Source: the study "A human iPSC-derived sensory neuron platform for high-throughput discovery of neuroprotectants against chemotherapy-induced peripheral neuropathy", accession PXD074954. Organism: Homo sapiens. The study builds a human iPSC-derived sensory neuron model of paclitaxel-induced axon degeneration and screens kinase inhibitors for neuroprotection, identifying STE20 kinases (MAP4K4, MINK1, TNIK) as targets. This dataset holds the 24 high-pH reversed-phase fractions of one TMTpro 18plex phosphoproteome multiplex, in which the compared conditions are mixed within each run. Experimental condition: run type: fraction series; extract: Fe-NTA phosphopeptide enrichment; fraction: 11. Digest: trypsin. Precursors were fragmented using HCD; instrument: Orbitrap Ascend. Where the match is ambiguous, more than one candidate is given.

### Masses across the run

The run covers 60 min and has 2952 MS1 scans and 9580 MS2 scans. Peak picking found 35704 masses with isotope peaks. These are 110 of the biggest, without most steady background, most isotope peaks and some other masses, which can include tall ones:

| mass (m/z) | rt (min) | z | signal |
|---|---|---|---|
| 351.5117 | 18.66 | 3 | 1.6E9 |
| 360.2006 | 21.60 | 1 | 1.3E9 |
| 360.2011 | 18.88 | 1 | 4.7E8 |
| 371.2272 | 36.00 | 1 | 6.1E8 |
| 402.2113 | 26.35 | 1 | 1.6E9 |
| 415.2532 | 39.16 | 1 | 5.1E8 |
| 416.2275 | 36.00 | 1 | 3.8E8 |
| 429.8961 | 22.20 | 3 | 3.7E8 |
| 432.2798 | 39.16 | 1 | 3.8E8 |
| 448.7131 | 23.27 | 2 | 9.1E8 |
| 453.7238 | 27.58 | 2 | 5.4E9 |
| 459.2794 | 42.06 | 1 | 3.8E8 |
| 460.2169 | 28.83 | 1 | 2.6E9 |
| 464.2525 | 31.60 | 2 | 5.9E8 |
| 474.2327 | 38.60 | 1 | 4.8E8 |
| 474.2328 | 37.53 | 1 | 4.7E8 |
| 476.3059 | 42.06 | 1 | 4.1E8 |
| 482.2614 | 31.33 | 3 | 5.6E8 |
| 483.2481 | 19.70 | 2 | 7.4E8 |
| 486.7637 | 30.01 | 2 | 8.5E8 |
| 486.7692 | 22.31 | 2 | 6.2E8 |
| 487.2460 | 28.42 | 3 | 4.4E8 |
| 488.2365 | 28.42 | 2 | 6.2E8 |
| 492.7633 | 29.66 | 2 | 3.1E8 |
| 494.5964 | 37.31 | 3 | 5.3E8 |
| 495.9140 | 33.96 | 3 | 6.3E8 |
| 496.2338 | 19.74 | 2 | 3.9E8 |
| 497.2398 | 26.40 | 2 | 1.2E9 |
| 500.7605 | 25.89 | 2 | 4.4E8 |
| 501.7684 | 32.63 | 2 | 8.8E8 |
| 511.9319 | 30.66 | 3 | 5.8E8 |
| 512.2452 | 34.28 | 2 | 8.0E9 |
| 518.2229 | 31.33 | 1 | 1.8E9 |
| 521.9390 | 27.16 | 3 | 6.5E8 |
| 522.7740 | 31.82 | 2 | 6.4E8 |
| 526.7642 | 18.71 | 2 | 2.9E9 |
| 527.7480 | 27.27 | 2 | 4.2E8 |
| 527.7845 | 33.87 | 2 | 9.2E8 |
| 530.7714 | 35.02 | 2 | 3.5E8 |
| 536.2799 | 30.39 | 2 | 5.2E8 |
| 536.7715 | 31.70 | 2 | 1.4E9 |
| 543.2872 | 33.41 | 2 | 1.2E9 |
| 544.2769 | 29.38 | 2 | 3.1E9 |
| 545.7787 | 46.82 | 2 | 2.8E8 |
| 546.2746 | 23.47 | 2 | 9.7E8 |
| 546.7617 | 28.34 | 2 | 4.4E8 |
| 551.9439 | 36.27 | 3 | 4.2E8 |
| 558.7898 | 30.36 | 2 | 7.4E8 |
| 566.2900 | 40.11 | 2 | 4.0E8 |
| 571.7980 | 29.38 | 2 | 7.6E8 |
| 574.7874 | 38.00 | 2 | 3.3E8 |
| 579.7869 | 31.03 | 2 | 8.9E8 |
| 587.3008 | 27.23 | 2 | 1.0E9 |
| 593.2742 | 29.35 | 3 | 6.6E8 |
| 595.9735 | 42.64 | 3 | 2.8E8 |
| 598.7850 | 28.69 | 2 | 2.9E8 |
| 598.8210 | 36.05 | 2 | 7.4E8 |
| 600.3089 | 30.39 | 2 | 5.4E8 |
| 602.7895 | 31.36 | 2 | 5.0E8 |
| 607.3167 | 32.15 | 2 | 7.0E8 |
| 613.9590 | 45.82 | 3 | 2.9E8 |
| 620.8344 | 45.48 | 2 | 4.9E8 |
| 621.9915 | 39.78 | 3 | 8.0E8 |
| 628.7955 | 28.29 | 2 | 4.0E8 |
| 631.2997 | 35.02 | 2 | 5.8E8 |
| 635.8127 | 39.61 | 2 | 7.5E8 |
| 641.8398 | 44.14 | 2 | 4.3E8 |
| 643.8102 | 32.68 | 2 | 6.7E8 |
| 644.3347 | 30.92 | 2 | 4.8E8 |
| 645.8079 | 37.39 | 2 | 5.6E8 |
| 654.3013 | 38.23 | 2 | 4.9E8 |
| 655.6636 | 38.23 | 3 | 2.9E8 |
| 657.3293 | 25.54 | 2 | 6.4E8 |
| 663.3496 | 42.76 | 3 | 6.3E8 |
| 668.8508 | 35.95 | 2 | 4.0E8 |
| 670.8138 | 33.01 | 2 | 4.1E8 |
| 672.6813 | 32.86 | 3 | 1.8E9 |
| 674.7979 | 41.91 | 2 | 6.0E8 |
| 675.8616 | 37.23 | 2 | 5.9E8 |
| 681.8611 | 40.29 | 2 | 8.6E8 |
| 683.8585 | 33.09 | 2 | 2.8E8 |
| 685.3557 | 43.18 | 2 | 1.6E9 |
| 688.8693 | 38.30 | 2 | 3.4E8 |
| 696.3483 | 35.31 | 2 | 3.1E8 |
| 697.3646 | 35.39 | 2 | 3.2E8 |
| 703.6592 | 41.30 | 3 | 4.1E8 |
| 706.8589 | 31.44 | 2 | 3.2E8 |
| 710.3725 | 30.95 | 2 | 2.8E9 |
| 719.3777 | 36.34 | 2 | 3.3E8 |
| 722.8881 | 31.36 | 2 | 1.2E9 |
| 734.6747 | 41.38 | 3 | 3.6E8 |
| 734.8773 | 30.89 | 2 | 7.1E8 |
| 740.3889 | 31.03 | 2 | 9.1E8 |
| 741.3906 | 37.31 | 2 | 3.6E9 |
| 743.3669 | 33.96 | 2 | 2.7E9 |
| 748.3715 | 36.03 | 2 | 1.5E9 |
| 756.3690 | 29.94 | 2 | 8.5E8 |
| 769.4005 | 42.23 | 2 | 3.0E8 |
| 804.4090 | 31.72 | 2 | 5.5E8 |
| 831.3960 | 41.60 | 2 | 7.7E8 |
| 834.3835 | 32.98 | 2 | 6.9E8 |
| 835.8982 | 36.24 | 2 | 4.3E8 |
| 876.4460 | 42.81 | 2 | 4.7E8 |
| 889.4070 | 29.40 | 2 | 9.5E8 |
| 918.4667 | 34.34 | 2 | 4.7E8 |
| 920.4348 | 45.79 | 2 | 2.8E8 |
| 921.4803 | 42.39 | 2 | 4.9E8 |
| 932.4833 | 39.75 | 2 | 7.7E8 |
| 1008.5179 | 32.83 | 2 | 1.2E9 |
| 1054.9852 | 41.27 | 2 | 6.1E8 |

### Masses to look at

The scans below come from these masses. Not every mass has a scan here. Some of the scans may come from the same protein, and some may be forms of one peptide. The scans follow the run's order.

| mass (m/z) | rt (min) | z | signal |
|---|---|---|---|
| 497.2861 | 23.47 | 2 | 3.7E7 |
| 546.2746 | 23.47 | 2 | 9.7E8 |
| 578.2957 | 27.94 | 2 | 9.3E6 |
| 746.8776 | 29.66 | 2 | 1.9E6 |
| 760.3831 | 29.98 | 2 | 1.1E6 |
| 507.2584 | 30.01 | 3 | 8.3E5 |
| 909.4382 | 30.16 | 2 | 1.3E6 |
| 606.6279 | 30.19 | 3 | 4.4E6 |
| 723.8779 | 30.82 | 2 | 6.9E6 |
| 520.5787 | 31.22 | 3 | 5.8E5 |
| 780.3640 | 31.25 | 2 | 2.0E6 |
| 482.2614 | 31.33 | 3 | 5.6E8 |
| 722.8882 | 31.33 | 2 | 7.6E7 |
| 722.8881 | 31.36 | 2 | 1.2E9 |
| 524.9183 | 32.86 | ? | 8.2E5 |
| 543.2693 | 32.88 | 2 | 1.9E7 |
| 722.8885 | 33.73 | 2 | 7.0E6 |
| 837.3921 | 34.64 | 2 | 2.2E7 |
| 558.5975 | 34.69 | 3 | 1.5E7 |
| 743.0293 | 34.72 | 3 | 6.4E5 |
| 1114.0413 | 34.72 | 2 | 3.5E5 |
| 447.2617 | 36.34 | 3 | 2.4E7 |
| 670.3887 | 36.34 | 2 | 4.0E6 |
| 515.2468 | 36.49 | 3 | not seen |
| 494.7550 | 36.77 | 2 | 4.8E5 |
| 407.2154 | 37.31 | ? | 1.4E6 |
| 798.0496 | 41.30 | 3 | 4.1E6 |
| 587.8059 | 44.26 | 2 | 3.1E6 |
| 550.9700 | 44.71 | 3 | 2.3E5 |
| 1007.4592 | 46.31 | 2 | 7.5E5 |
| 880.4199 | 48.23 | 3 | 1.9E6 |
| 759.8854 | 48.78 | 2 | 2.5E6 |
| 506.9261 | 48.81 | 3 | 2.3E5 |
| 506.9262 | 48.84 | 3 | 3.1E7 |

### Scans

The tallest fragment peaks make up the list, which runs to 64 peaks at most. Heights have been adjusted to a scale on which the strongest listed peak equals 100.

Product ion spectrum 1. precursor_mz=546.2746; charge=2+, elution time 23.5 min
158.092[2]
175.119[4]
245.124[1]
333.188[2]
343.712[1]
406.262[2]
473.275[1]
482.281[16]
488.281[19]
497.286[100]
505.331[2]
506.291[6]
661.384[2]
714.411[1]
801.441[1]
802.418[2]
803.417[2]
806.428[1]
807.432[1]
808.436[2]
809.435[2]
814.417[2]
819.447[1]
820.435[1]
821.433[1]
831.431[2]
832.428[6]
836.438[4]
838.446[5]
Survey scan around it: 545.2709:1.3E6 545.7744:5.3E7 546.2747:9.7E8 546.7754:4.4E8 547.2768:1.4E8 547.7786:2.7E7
Rank 1: [TMTpro]-TVSS[Phospho]ASR (45%) or [TMTpro]-TVS[Phospho]SASR (45%)
Too few site-determining ions to place the modification firmly.
Peak labels, assuming the first:
m/z 158.09: y1-NH3
m/z 175.12: y1
m/z 245.12: y2-NH3
m/z 333.19: y3
m/z 406.26: b1
m/z 497.29: p-H3PO4^2
m/z 505.33: b2
m/z 661.38: b4-H3PO4
m/z 819.45: b6-H3PO4

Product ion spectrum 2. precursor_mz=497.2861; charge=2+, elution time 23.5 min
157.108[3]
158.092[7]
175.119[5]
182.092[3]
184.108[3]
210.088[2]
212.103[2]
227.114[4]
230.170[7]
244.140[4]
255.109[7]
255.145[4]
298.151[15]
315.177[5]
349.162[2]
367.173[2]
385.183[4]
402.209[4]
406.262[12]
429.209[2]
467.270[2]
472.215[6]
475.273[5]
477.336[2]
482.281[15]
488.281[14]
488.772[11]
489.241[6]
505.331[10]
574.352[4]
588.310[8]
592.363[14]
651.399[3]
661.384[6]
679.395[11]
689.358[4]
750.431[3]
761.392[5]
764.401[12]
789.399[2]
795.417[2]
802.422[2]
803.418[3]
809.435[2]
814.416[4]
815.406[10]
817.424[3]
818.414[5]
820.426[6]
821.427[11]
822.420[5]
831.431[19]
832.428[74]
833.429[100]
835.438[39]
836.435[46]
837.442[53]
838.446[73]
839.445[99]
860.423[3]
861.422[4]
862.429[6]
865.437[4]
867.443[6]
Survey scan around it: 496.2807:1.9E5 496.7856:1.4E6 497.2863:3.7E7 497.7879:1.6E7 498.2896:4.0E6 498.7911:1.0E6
Rank 1: [TMTpro]-TVSSAS[Dehydrated]R (90%)
Peak labels:
m/z 157.11: y1-H2O
m/z 158.09: y1-NH3
m/z 175.12: y1
m/z 227.11: y2-NH3
m/z 244.14: y2
m/z 298.15: y3-NH3
m/z 315.18: y3
m/z 385.18: y4-NH3
m/z 402.21: y4
m/z 406.26: b1
m/z 472.22: y5-NH3
m/z 477.34: a2
m/z 488.28: p-H2O^2
m/z 488.77: p-NH3^2
m/z 489.24: y5
m/z 505.33: b2
m/z 574.35: b3-H2O
m/z 588.31: y6
m/z 592.36: b3
m/z 651.40: a4
m/z 661.38: b4-H2O
m/z 679.40: b4
m/z 750.43: b5

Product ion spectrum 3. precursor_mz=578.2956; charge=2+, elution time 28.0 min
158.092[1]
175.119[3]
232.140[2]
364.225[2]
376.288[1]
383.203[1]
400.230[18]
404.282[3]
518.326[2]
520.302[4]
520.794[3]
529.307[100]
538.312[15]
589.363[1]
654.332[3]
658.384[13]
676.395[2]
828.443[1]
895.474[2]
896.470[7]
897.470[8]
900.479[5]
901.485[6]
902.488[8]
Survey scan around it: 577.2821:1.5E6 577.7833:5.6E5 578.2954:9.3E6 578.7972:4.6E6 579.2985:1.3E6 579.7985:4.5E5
Rank 1: [TMTpro]-VNAS[Phospho]PAGR (99%)
Peak labels:
m/z 158.09: y1-NH3
m/z 175.12: y1
m/z 232.14: y2
m/z 376.29: a1
m/z 383.20: y4-NH3
m/z 400.23: y4
m/z 404.28: b1
m/z 518.33: b2
m/z 529.31: p-H3PO4^2
m/z 589.36: b3
m/z 654.33: y7-H3PO4
m/z 658.38: b4-H3PO4

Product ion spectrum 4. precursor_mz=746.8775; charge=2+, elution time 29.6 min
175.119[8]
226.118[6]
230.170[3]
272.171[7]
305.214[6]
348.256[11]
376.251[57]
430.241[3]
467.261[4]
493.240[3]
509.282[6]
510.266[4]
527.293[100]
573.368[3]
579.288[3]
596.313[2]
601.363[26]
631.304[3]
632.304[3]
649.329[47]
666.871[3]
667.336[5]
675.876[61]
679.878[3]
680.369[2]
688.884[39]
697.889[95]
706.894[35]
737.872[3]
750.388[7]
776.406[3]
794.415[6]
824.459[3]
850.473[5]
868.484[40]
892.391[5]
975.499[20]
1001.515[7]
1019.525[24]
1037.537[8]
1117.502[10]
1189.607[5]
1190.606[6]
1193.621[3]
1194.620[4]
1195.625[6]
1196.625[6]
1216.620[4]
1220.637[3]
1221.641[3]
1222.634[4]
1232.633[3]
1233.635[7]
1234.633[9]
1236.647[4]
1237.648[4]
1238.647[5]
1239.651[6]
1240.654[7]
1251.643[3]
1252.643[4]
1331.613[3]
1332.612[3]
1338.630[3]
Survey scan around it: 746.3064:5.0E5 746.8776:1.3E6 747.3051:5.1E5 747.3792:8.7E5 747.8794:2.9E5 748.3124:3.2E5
Rank 1: [TMTpro]-APQPTS[Phospho]PPASR (95%)
Peak labels:
m/z 175.12: y1
m/z 226.12: internal PQ
m/z 305.21: intact tag
m/z 348.26: a1
m/z 376.25: b1
m/z 430.24: y4
m/z 509.28: y5-H2O
m/z 510.27: y5-NH3
m/z 527.29: y5
m/z 573.37: a3
m/z 596.31: y6-H3PO4
m/z 601.36: b3
m/z 697.89: p-H3PO4^2
m/z 737.87: p-H2O^2
m/z 794.42: y8-H3PO4
m/z 868.48: b6-H3PO4
m/z 892.39: y8
m/z 1019.53: y10-H3PO4
m/z 1117.50: y10

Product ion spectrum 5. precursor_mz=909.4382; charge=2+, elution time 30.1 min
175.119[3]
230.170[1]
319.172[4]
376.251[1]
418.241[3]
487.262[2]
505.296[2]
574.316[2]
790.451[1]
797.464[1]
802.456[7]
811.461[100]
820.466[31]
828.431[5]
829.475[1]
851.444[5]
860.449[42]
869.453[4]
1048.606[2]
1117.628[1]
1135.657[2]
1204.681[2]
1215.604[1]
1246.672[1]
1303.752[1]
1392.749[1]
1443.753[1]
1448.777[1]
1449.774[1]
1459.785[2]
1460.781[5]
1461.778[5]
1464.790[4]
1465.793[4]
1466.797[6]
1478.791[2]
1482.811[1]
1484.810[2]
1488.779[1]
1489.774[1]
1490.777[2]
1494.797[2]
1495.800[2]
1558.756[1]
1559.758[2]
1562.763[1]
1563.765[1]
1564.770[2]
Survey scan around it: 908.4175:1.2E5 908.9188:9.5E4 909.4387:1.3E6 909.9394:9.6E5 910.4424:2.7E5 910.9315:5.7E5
Rank 1: [TMTpro]-AES[Phospho]K[TMTpro]ES[Phospho]VGSR (99%)
Peak labels:
m/z 175.12: y1
m/z 319.17: y3
m/z 376.25: b1
m/z 418.24: y4
m/z 487.26: y5-H3PO4
m/z 505.30: b2
m/z 574.32: b3-H3PO4
m/z 860.45: p-H3PO4^2
m/z 1048.61: y7-H3PO4
m/z 1135.66: b5-H3PO4

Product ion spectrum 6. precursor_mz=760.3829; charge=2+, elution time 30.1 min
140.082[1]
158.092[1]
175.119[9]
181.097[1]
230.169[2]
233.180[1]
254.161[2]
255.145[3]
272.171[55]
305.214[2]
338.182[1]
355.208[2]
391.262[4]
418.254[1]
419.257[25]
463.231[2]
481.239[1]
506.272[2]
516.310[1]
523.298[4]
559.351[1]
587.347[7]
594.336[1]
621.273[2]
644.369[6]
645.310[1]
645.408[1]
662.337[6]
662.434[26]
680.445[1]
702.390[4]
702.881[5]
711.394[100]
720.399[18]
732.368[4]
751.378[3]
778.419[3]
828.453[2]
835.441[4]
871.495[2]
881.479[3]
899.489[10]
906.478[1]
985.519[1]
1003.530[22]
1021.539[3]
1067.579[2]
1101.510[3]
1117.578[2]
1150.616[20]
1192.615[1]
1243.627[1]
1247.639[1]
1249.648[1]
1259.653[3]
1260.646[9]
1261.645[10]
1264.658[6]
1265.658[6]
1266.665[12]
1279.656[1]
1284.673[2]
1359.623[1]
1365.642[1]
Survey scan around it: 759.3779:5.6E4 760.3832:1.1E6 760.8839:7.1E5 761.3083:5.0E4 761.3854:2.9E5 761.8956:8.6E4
Rank 1: [TMTpro]-NPAGPSAPAT[Phospho]PR (99%)
Peak labels:
m/z 158.09: y1-NH3
m/z 175.12: y1
m/z 254.16: y2-H2O
m/z 255.15: y2-NH3
m/z 272.17: y2
m/z 305.21: intact tag
m/z 355.21: y3-H3PO4
m/z 391.26: a1
m/z 419.26: b1
m/z 481.24: internal PAGPSA
m/z 516.31: b2
m/z 523.30: y5-H3PO4
m/z 559.35: a3
m/z 587.35: b3
m/z 594.34: y6-H3PO4
m/z 621.27: y5
m/z 644.37: b4
m/z 711.39: p-H3PO4^2
m/z 751.38: p-H2O^2
m/z 778.42: y8-H3PO4
m/z 828.45: b6
m/z 835.44: y9-H3PO4
m/z 871.50: a7
m/z 881.48: b7-H2O
m/z 899.49: b7
m/z 906.48: y10-H3PO4
m/z 1003.53: y11-H3PO4
m/z 1067.58: b9
m/z 1101.51: y11
m/z 1150.62: b10-H3PO4

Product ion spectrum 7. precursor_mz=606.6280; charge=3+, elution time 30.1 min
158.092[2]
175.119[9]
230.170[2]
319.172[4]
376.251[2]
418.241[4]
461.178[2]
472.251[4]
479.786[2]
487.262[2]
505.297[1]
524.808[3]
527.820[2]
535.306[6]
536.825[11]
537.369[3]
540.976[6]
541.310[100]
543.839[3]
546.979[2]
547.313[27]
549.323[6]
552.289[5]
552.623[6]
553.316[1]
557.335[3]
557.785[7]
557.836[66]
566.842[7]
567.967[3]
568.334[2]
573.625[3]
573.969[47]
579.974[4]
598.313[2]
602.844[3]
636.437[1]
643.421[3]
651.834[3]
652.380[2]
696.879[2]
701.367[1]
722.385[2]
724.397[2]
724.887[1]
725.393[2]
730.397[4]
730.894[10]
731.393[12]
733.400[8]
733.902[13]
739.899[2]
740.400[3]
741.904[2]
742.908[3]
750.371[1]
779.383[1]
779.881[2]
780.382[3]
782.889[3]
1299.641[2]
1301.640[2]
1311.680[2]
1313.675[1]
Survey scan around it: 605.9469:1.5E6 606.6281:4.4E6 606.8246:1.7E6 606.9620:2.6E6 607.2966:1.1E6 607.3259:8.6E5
Same neutral mass as scan 5, in a different charge state and at about the same time. Shared peaks include that scan's b1, b2, y1, y3 and y4.
Rank 1: [TMTpro]-AES[Phospho]K[TMTpro]ES[Phospho]VGSR (99%)
Peak labels:
m/z 158.09: y1-NH3
m/z 175.12: y1
m/z 319.17: y3
m/z 376.25: b1
m/z 418.24: y4
m/z 487.26: y5-H3PO4
m/z 505.30: b2
m/z 524.81: y7-H3PO4^2
m/z 568.33: b5-H3PO4^2
m/z 573.97: p-H3PO4^3
m/z 651.83: b6-H3PO4^2
m/z 701.37: b7-H3PO4^2

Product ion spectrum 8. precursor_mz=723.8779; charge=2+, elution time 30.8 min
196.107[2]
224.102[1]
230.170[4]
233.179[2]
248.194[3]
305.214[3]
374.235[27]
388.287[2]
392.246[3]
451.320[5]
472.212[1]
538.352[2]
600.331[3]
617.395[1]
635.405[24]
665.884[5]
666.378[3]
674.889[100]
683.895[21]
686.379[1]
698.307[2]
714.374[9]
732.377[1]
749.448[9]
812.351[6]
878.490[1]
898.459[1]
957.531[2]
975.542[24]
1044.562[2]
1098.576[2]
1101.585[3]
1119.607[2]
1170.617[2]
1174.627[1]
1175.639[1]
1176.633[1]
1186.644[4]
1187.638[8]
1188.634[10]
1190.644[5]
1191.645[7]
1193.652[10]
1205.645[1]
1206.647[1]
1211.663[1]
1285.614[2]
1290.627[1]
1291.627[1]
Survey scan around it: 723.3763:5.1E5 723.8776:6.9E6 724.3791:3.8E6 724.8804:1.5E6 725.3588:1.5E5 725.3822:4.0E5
Rank 1: [TMTpro]-S[Phospho]PENPSK[TMTpro] (99%)
Peak labels:
m/z 305.21: intact tag
m/z 451.32: y1
m/z 472.21: b1
m/z 538.35: y2
m/z 600.33: b3-H3PO4
m/z 617.40: y3-H2O
m/z 635.41: y3
m/z 674.89: p-H3PO4^2
m/z 698.31: b3
m/z 714.37: b4-H3PO4
m/z 749.45: y4
m/z 812.35: b4
m/z 878.49: y5
m/z 898.46: b6-H3PO4
m/z 957.53: y6-H2O
m/z 975.54: y6

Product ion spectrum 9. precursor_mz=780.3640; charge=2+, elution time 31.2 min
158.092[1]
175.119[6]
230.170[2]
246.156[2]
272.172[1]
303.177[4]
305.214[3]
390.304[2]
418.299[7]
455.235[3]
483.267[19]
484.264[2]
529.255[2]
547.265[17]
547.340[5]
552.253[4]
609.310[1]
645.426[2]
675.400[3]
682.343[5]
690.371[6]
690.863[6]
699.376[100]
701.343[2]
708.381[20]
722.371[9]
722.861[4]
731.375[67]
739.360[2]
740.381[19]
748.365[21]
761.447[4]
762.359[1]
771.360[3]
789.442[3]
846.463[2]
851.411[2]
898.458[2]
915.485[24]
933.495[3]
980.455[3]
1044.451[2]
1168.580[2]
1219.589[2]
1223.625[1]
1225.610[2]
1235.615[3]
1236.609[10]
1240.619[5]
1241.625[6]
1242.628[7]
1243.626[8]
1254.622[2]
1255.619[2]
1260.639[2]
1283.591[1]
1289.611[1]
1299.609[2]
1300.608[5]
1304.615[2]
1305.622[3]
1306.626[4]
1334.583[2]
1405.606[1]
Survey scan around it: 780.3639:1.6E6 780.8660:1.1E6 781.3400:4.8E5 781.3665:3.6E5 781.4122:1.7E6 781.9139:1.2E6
Rank 1: [TMTpro]-LEQNGS[Phospho]PM[Oxidation]GAR (99%)
Peak labels:
m/z 158.09: y1-NH3
m/z 175.12: y1
m/z 246.16: y2
m/z 303.18: y3
m/z 305.21: intact tag
m/z 390.30: a1
m/z 418.30: b1
m/z 483.27: y5-CH4SO
m/z 547.27: y5
m/z 547.34: b2
m/z 675.40: b3
m/z 731.38: p-H3PO4^2
m/z 748.37: p-CH4SO^2
m/z 761.45: a4
m/z 771.36: p-H2O^2
m/z 789.44: b4
m/z 846.46: b5
m/z 915.49: b6-H3PO4
m/z 1044.45: y10-H3PO4

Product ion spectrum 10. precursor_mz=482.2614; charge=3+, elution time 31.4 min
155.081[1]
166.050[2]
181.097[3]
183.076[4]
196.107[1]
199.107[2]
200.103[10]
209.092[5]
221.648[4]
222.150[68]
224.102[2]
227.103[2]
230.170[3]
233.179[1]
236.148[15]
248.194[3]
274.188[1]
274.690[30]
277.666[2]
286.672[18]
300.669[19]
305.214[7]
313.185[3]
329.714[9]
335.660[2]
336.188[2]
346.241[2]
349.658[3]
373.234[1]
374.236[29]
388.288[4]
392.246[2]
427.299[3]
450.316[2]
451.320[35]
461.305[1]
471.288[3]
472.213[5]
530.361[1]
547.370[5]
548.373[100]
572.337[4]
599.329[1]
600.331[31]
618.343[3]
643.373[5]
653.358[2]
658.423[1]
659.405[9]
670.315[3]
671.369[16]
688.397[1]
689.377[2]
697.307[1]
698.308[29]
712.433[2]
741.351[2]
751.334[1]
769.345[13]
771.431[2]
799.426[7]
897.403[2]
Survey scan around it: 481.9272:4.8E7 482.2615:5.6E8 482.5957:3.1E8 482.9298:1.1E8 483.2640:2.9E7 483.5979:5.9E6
Rank 1: [TMTpro]-S[Phospho]PEAQPK[TMTpro] (99%)
Peak labels:
m/z 199.11: internal PE-CO
m/z 200.10: internal AQ
m/z 209.09: internal PE-H2O
m/z 227.10: internal PE
m/z 274.69: y2^2
m/z 305.21: intact tag
m/z 374.24: y4^2
m/z 451.32: y1
m/z 471.29: b2-H3PO4
m/z 472.21: b1
m/z 530.36: y2-H2O
m/z 548.37: y2
m/z 600.33: b3-H3PO4
m/z 658.42: y3-H2O
m/z 659.41: y3-NH3
m/z 670.32: a3
m/z 671.37: b4-H3PO4
m/z 698.31: b3
m/z 741.35: a4
m/z 751.33: b4-H2O
m/z 769.35: b4
m/z 799.43: b5-H3PO4
m/z 897.40: b5

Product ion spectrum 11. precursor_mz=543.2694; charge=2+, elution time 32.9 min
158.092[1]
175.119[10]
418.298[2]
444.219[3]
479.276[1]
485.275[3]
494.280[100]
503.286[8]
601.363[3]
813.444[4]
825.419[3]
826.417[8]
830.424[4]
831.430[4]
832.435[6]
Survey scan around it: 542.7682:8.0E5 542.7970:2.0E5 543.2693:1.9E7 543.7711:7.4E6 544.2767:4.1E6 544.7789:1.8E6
Rank 1: [TMTpro]-LGS[Phospho]GPDR (90%)
Peak labels:
m/z 158.09: y1-NH3
m/z 175.12: y1
m/z 418.30: b1
m/z 444.22: y4
m/z 494.28: p-H3PO4^2
m/z 601.36: b4-H3PO4
m/z 813.44: b6-H3PO4

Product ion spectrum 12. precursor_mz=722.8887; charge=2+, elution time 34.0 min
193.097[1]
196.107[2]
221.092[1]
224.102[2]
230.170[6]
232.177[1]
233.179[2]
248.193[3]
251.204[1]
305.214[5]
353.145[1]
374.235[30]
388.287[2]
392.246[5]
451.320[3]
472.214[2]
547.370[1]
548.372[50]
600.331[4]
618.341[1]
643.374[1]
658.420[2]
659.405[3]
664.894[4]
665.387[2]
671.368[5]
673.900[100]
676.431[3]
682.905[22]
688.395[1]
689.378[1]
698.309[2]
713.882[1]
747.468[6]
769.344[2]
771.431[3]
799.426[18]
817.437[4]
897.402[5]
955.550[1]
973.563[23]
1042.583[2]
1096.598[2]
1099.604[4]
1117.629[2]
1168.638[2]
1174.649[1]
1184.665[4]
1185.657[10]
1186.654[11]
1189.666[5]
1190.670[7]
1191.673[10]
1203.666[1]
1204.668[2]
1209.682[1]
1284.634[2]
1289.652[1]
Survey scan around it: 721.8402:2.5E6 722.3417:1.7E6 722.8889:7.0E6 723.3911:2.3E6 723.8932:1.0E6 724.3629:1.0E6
Same neutral mass as scan 10, at another charge, but 3 min later. Recurring here: scan 10's b1, b3, b4, b5, y1, y2 and y4^2.
Rank 1: [TMTpro]-S[Phospho]PEAQPK[TMTpro] (99%)
Peak labels:
m/z 305.21: intact tag
m/z 374.24: y4^2
m/z 451.32: y1
m/z 472.21: b1
m/z 548.37: y2
m/z 600.33: b3-H3PO4
m/z 658.42: y3-H2O
m/z 659.41: y3-NH3
m/z 671.37: b4-H3PO4
m/z 673.90: p-H3PO4^2
m/z 676.43: y3
m/z 698.31: b3
m/z 713.88: p-H2O^2
m/z 747.47: y4
m/z 769.34: b4
m/z 799.43: b5-H3PO4
m/z 897.40: b5
m/z 955.55: y6-H2O
m/z 973.56: y6

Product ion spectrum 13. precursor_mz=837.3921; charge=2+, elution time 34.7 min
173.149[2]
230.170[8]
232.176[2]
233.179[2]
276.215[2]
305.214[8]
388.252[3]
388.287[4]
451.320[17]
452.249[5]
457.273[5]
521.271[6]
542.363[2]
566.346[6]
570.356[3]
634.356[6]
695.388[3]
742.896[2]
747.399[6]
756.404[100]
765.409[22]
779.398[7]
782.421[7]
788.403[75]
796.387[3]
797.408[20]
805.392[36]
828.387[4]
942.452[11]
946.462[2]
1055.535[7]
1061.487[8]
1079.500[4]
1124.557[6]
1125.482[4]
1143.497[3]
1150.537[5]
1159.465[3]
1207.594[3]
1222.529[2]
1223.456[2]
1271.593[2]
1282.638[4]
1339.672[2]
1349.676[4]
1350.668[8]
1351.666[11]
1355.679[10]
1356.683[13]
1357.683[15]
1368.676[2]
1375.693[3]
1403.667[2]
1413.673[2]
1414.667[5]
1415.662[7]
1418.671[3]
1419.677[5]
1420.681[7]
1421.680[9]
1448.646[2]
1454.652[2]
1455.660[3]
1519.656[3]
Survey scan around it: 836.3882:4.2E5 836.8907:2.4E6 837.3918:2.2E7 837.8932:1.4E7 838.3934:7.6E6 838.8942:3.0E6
Rank 1: [TMTpro]-M[Oxidation]S[Phospho]IC[Carbamidomethyl]SEDK[TMTpro] (99%)
Peak labels:
m/z 305.21: intact tag
m/z 451.32: y1
m/z 452.25: b1
m/z 521.27: b2-H3PO4
m/z 566.35: y2
m/z 634.36: b3-H3PO4
m/z 695.39: y3
m/z 782.42: y4
m/z 788.40: p-H3PO4^2
m/z 805.39: p-CH4SO^2
m/z 828.39: p-H2O^2
m/z 942.45: y5
m/z 1055.54: y6
m/z 1124.56: y7-H3PO4
m/z 1125.48: b7-H3PO4
m/z 1159.47: b7-CH4SO
m/z 1222.53: y7
m/z 1223.46: b7

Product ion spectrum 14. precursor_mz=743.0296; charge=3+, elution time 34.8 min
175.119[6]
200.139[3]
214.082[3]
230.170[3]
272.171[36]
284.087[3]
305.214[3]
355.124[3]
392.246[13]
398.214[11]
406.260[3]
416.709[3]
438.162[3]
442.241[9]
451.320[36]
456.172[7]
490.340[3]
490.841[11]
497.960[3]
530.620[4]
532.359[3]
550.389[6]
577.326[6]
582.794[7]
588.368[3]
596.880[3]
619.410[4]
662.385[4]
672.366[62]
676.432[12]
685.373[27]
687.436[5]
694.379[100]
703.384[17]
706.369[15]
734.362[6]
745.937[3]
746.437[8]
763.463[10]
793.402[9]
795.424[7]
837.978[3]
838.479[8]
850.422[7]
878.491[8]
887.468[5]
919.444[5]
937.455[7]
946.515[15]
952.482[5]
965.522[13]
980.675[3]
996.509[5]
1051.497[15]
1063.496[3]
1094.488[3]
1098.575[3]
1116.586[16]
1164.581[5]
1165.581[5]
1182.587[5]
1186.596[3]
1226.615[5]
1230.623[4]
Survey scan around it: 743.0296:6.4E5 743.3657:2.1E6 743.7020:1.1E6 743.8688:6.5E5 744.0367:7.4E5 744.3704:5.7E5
Rank 1: [TMTpro]-TGNESGSNLSDSGS[Phospho]VK[TMTpro] (85%) or [TMTpro]-TGNESGSNLSDS[Phospho]GSVK[TMTpro] (10%)
Too few site-determining ions to place the modification firmly.
Peak labels, assuming the first:
m/z 305.21: intact tag
m/z 406.26: b1
m/z 451.32: y1
m/z 550.39: y2
m/z 577.33: b3
m/z 619.41: y3-H3PO4
m/z 676.43: y4-H3PO4
m/z 706.37: b4
m/z 763.46: y5-H3PO4
m/z 793.40: b5
m/z 850.42: b6
m/z 878.49: y6-H3PO4
m/z 919.44: b7-H2O
m/z 937.46: b7
m/z 965.52: y7-H3PO4
m/z 1051.50: b8
m/z 1063.50: y7
m/z 1164.58: b9
m/z 1165.58: b9+i

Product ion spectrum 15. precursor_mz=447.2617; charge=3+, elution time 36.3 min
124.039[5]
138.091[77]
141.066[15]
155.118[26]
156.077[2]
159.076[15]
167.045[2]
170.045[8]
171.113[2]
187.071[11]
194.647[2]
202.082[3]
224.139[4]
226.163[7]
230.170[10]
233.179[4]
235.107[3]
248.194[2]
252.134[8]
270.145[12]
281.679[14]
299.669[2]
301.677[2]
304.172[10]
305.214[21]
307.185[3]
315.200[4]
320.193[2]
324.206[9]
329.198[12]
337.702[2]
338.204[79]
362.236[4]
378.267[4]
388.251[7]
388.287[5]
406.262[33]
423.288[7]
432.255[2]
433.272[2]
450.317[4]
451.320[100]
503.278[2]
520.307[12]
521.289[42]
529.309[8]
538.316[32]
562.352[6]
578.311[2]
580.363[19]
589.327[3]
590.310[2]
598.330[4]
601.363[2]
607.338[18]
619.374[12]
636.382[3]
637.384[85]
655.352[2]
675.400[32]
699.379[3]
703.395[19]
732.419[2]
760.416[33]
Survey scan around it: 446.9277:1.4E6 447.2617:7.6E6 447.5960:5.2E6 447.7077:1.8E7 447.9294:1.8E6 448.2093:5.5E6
Rank 1: [TMTpro]-TDS[Dehydrated]IGEK[TMTpro] (90%)
Peak labels:
m/z 159.08: internal GE-CO
m/z 171.11: internal IG
m/z 187.07: internal GE
m/z 226.16: y1^2
m/z 281.68: y2-H2O^2
m/z 305.21: intact tag
m/z 378.27: a1
m/z 406.26: b1
m/z 451.32: y1
m/z 503.28: b2-H2O
m/z 521.29: b2
m/z 562.35: y2-H2O
m/z 580.36: y2
m/z 590.31: b3
m/z 619.37: y3-H2O
m/z 637.38: y3
m/z 675.40: a4
m/z 703.40: b4
m/z 732.42: a5
m/z 760.42: b5

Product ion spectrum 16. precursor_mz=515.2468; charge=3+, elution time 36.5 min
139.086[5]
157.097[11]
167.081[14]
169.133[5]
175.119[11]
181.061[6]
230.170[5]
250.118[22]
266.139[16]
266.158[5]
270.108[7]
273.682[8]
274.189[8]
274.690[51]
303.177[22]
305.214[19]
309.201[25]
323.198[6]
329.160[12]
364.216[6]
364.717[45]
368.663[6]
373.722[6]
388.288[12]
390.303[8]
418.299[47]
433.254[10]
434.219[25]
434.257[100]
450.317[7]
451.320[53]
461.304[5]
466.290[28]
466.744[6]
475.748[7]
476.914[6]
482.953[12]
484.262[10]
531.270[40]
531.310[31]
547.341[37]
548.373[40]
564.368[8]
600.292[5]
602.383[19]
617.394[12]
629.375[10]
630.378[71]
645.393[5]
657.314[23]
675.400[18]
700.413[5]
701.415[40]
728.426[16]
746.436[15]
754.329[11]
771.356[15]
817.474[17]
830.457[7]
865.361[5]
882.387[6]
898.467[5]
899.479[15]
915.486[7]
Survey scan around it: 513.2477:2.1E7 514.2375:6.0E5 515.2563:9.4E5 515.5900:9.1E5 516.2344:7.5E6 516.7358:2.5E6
Compared with scan 9, the neutral mass is about 15.99 Da lighter. Recurring here: that scan's b1, b2, b3, y1 and y3. Shifted by that mass: scan 9's y5 to 531.27.
Rank 1: [TMTpro]-LEQNGS[Phospho]PMGAR (99%)
Peak labels:
m/z 175.12: y1
m/z 266.14: y5^2
m/z 303.18: y3
m/z 305.21: intact tag
m/z 329.16: y7-H3PO4^2
m/z 390.30: a1
m/z 418.30: b1
m/z 434.22: y4
m/z 531.27: y5
m/z 547.34: b2
m/z 600.29: y6-H3PO4
m/z 657.31: y7-H3PO4
m/z 675.40: b3
m/z 771.36: y8-H3PO4
m/z 915.49: b6-H3PO4

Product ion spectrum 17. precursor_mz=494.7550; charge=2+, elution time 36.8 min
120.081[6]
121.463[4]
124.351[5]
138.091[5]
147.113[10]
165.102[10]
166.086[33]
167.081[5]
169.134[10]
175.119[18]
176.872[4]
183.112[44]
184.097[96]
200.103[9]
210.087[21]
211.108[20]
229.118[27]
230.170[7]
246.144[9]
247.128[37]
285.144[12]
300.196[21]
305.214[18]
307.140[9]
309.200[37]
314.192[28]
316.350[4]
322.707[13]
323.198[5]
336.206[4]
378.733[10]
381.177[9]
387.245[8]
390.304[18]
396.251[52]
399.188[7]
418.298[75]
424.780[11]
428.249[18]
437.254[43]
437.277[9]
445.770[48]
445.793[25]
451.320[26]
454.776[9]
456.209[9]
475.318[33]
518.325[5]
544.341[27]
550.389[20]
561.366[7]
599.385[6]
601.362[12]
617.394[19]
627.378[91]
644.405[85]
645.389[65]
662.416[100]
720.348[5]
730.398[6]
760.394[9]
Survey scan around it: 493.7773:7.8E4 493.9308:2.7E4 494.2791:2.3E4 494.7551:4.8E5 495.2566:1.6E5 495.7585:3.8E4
Rank 1: not identified

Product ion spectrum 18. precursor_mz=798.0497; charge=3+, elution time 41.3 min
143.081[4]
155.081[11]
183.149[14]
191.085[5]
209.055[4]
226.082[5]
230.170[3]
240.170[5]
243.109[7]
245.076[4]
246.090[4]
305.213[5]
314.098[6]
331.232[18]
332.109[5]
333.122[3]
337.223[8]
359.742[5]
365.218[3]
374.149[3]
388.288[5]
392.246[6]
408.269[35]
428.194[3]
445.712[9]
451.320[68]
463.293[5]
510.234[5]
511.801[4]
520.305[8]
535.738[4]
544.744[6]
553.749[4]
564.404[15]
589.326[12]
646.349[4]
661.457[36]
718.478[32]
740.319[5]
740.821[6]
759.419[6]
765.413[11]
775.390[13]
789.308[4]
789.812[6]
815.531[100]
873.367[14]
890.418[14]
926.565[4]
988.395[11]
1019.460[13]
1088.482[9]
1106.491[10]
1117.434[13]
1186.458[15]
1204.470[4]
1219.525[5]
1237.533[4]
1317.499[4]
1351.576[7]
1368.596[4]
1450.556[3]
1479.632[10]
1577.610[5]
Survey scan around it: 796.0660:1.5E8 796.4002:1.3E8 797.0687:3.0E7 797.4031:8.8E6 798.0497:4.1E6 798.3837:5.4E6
Rank 1: [TMTpro]-SQS[Phospho]GEDESMNQPGPIK[TMTpro] (99%)
Peak labels:
m/z 155.08: internal PG
m/z 243.11: internal NQ
m/z 245.08: internal ED
m/z 246.09: internal MN
m/z 305.21: intact tag
m/z 314.10: internal DES-H2O
m/z 331.23: y3^2
m/z 332.11: internal DES
m/z 333.12: internal SMN
m/z 359.74: y4^2
m/z 365.22: internal PGPI
m/z 374.15: internal MNQ
m/z 392.25: b1
m/z 408.27: y5^2
m/z 451.32: y1
m/z 520.31: b2
m/z 564.40: y2
m/z 589.33: b3-H3PO4
m/z 646.35: b4-H3PO4
m/z 661.46: y3
m/z 718.48: y4
m/z 775.39: b5-H3PO4
m/z 815.53: y5
m/z 873.37: b5
m/z 890.42: b6-H3PO4
m/z 926.57: y6-NH3
m/z 988.40: b6
m/z 1019.46: b7-H3PO4
m/z 1106.49: b8-H3PO4
m/z 1117.43: b7
m/z 1186.46: b8-H2O
m/z 1204.47: b8
m/z 1237.53: b9-H3PO4
m/z 1317.50: b9-H2O
m/z 1351.58: b10-H3PO4
m/z 1479.63: b11-H3PO4
m/z 1577.61: b11

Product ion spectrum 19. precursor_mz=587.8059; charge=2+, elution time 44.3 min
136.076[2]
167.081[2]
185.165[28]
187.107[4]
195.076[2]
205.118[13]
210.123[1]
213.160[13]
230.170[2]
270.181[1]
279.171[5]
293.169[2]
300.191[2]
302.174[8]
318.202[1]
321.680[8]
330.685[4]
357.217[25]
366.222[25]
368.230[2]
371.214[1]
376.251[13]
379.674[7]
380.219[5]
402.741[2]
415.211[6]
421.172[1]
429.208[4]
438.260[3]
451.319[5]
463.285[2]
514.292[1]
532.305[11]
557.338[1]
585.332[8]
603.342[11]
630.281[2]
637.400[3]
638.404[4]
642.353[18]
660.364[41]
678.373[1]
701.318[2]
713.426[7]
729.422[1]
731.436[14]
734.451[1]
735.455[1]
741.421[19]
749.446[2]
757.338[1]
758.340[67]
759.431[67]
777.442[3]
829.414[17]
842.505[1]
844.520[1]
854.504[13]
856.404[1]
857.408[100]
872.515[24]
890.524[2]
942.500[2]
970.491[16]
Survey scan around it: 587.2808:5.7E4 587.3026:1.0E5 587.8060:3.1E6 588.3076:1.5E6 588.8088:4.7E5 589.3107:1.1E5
Rank 1: [TMTpro]-ASS[Phospho]AGVLVS (95%)
Peak labels:
m/z 185.17: internal VL-CO
m/z 187.11: y2-H2O
m/z 205.12: y2
m/z 213.16: internal VL
m/z 270.18: internal GVL
m/z 300.19: y3-H2O
m/z 318.20: y3
m/z 376.25: b1
m/z 463.29: b2
m/z 532.31: b3-H3PO4
m/z 603.34: b4-H3PO4
m/z 630.28: b3
m/z 660.36: b5-H3PO4
m/z 701.32: b4
m/z 758.34: b5
m/z 759.43: b6-H3PO4
m/z 829.41: a6
m/z 857.41: b6
m/z 872.52: b7-H3PO4
m/z 942.50: a7
m/z 970.49: b7

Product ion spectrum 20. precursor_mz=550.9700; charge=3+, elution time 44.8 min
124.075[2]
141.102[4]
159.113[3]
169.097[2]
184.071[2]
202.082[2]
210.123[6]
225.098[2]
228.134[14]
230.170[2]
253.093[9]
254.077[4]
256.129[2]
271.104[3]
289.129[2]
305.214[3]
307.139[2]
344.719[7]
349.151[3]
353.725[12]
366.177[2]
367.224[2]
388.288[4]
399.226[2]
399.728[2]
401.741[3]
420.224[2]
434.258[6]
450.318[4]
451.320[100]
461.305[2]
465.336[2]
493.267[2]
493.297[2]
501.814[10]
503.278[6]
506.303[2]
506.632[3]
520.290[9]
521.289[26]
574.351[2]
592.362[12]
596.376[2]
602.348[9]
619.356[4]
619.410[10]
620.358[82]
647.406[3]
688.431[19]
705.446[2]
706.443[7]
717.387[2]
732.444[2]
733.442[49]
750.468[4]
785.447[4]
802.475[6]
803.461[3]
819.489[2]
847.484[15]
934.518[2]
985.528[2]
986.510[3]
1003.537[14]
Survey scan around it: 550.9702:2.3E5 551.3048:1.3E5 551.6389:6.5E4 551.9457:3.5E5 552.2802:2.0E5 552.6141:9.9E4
Rank 1: [TMTpro]-ESVLNSS[Phospho]VK[TMTpro] (99%)
Peak labels:
m/z 184.07: internal NS-H2O
m/z 202.08: internal NS
m/z 228.13: internal LN
m/z 305.21: intact tag
m/z 353.73: y4-H3PO4^2
m/z 434.26: b1
m/z 451.32: y1
m/z 493.30: a2
m/z 503.28: b2-H2O
m/z 521.29: b2
m/z 592.36: a3
m/z 602.35: b3-H2O
m/z 619.41: y3-H3PO4
m/z 620.36: b3
m/z 705.45: a4
m/z 706.44: y4-H3PO4
m/z 717.39: y3
m/z 733.44: b4
m/z 819.49: a5
m/z 847.48: b5
m/z 934.52: b6
m/z 1003.54: b7-H3PO4

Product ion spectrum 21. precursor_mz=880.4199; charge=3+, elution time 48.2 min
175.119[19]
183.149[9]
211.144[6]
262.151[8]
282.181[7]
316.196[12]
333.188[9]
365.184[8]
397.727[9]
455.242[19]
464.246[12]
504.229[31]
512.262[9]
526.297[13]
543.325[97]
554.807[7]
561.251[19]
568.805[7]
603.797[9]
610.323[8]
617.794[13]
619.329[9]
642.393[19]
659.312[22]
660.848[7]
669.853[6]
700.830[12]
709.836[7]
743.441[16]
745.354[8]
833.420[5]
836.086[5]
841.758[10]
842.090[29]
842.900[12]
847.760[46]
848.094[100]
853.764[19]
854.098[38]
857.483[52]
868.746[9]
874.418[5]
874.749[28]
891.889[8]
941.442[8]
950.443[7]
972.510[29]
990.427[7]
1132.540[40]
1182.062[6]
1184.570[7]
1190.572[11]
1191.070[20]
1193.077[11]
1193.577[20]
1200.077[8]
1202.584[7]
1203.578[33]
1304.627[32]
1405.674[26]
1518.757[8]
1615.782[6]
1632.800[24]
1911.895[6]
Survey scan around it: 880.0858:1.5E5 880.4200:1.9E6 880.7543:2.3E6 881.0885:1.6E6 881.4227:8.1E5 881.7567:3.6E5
Rank 1: [TMTpro]-T[Phospho]RSYDNLTTAC[Carbamidomethyl]DNTVPLASR (75%) or [TMTpro]-TRS[Phospho]YDNLTTAC[Carbamidomethyl]DNTVPLASR (25%)
Too few site-determining ions to place the modification firmly.
Peak labels, assuming the first:
m/z 175.12: y1
m/z 183.15: internal PL-CO
m/z 211.14: internal PL
m/z 262.15: y2
m/z 282.18: internal PLA
m/z 316.20: b3-H3PO4^2
m/z 333.19: y3
m/z 365.18: b3^2
m/z 397.73: b4-H3PO4^2
m/z 455.24: b5-H3PO4^2
m/z 504.23: b5^2
m/z 512.26: b6-H3PO4^2
m/z 526.30: y5-NH3
m/z 543.33: y5
m/z 561.25: b6^2
m/z 568.81: b7-H3PO4^2
m/z 617.79: b7^2
m/z 619.33: b8-H3PO4^2
m/z 642.39: y6
m/z 659.31: b8-H2O^2
m/z 669.85: b9-H3PO4^2
m/z 709.84: b9-H2O^2
m/z 743.44: y7
m/z 745.35: b10-H2O^2
m/z 842.90: b12-H3PO4^2
m/z 847.76: p-H3PO4^3
m/z 848.09: p-H3PO4^3+i
m/z 857.48: y8
m/z 874.42: y16^2
m/z 874.75: p-NH3^3
m/z 891.89: b12^2
m/z 950.44: b14-H3PO4^2
m/z 972.51: y9
m/z 990.43: b5-NH3
m/z 1132.54: y10
m/z 1203.58: y11
m/z 1304.63: y12
m/z 1405.67: y13
m/z 1518.76: y14
m/z 1615.78: y15-NH3
m/z 1632.80: y15

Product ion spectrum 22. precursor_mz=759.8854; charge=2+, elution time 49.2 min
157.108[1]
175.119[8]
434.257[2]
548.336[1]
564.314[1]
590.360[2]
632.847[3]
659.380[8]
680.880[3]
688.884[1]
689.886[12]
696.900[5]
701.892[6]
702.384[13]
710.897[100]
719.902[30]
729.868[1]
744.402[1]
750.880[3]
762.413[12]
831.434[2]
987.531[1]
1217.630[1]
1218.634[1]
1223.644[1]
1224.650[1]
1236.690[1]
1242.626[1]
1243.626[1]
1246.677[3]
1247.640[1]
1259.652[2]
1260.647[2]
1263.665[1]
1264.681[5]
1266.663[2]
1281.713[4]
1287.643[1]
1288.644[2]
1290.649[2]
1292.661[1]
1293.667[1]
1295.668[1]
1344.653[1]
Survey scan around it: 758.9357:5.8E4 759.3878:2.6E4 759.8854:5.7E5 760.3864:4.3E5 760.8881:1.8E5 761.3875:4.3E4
Rank 1: [TMTpro]-ERS[Phospho]PTFLER (99%)
Peak labels:
m/z 157.11: y1-H2O
m/z 175.12: y1
m/z 434.26: b1
m/z 564.31: y4
m/z 590.36: b2
m/z 659.38: b3-H3PO4
m/z 710.90: p-H3PO4^2
m/z 744.40: y6-H2O
m/z 750.88: p-H2O^2
m/z 762.41: y6
m/z 831.43: y7-H3PO4
m/z 987.53: y8-H3PO4
m/z 1246.68: b8-H3PO4
m/z 1344.65: b8

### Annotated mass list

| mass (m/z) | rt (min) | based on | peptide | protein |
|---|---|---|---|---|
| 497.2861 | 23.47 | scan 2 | [TMTpro]-TVSSAS[Dehydrated]R | SLC4A4 |
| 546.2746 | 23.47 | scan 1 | [TMTpro]-TVSS[Phospho]ASR (site uncertain) | SLC4A4 |
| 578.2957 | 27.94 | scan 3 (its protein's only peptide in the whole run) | [TMTpro]-VNAS[Phospho]PAGR | ZNF276 (rests on one peptide) |
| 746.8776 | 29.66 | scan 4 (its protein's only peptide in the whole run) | [TMTpro]-APQPTS[Phospho]PPASR | DTX2 (rests on one peptide) |
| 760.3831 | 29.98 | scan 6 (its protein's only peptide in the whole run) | [TMTpro]-NPAGPSAPAT[Phospho]PR | SLC6A13 (rests on one peptide) |
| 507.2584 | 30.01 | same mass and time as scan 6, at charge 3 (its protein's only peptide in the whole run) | [TMTpro]-NPAGPSAPAT[Phospho]PR | SLC6A13 (rests on one peptide) |
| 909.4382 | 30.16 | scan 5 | [TMTpro]-AES[Phospho]K[TMTpro]ES[Phospho]VGSR | MAP1S |
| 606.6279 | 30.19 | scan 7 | [TMTpro]-AES[Phospho]K[TMTpro]ES[Phospho]VGSR | MAP1S |
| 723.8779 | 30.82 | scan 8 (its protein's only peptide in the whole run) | [TMTpro]-S[Phospho]PENPSK[TMTpro] | ALG13 (rests on one peptide) |
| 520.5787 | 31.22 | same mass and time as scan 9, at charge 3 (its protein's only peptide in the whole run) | [TMTpro]-LEQNGS[Phospho]PM[Oxidation]GAR | SATB2 (rests on one peptide) |
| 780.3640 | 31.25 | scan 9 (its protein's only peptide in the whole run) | [TMTpro]-LEQNGS[Phospho]PM[Oxidation]GAR | SATB2 (rests on one peptide) |
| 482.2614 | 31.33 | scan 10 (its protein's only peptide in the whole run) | [TMTpro]-S[Phospho]PEAQPK[TMTpro] | ADAR (rests on one peptide) |
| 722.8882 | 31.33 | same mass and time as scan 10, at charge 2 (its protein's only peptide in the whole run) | [TMTpro]-S[Phospho]PEAQPK[TMTpro] | ADAR (rests on one peptide) |
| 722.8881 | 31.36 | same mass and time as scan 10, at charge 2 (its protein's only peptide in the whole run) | [TMTpro]-S[Phospho]PEAQPK[TMTpro] | ADAR (rests on one peptide) |
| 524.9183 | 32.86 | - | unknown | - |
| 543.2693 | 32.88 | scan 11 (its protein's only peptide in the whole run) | [TMTpro]-LGS[Phospho]GPDR | PWWP2B (rests on one peptide) |
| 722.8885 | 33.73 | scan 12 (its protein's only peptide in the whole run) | [TMTpro]-S[Phospho]PEAQPK[TMTpro] | ADAR (rests on one peptide) |
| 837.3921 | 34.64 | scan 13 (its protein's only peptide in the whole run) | [TMTpro]-M[Oxidation]S[Phospho]IC[Carbamidomethyl]SEDK[TMTpro] | KIDINS220 (rests on one peptide) |
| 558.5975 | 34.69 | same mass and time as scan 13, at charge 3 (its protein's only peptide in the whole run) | [TMTpro]-M[Oxidation]S[Phospho]IC[Carbamidomethyl]SEDK[TMTpro] | KIDINS220 (rests on one peptide) |
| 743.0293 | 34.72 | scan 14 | [TMTpro]-TGNESGSNLSDSGS[Phospho]VK[TMTpro] (site uncertain) | CLIP2 |
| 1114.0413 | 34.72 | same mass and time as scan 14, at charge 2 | [TMTpro]-TGNESGSNLSDSGS[Phospho]VK[TMTpro] (site uncertain) | CLIP2 |
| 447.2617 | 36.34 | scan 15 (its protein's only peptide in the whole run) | [TMTpro]-TDS[Dehydrated]IGEK[TMTpro] | MON2 (rests on one peptide) |
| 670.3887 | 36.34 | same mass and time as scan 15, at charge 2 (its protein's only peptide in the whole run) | [TMTpro]-TDS[Dehydrated]IGEK[TMTpro] | MON2 (rests on one peptide) |
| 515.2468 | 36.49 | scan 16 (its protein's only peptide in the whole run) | [TMTpro]-LEQNGS[Phospho]PMGAR | SATB2 (rests on one peptide) |
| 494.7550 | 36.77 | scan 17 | unknown | - |
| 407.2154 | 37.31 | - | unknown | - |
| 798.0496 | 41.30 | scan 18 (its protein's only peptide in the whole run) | [TMTpro]-SQS[Phospho]GEDESMNQPGPIK[TMTpro] | PEX1 (rests on one peptide) |
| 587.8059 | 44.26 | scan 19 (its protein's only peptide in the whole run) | [TMTpro]-ASS[Phospho]AGVLVS | PFDN2 (rests on one peptide) |
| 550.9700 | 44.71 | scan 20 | [TMTpro]-ESVLNSS[Phospho]VK[TMTpro] | CLIP2 |
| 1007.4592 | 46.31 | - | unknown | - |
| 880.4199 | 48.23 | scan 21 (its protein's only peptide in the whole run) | [TMTpro]-T[Phospho]RSYDNLTTAC[Carbamidomethyl]DNTVPLASR (site uncertain) | MTMR3 (rests on one peptide) |
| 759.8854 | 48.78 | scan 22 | [TMTpro]-ERS[Phospho]PTFLER | SLC4A4 |
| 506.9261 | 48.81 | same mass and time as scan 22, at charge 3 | [TMTpro]-ERS[Phospho]PTFLER | SLC4A4 |
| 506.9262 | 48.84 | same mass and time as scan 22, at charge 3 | [TMTpro]-ERS[Phospho]PTFLER | SLC4A4 |

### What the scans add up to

- Scans 1, 2 and 22: 2 peptides of Electrogenic sodium bicarbonate cotransporter 1 (SLC4A4, Q9Y6R1). These scans cover residues 230-236 and 1067-1075 of its 1079 residues.
- Scans 14 and 20: 2 peptides of CAP-Gly domain-containing linker protein 2 (CLIP2, Q9UDT6). These scans cover residues 189-213 of its 1046 residues.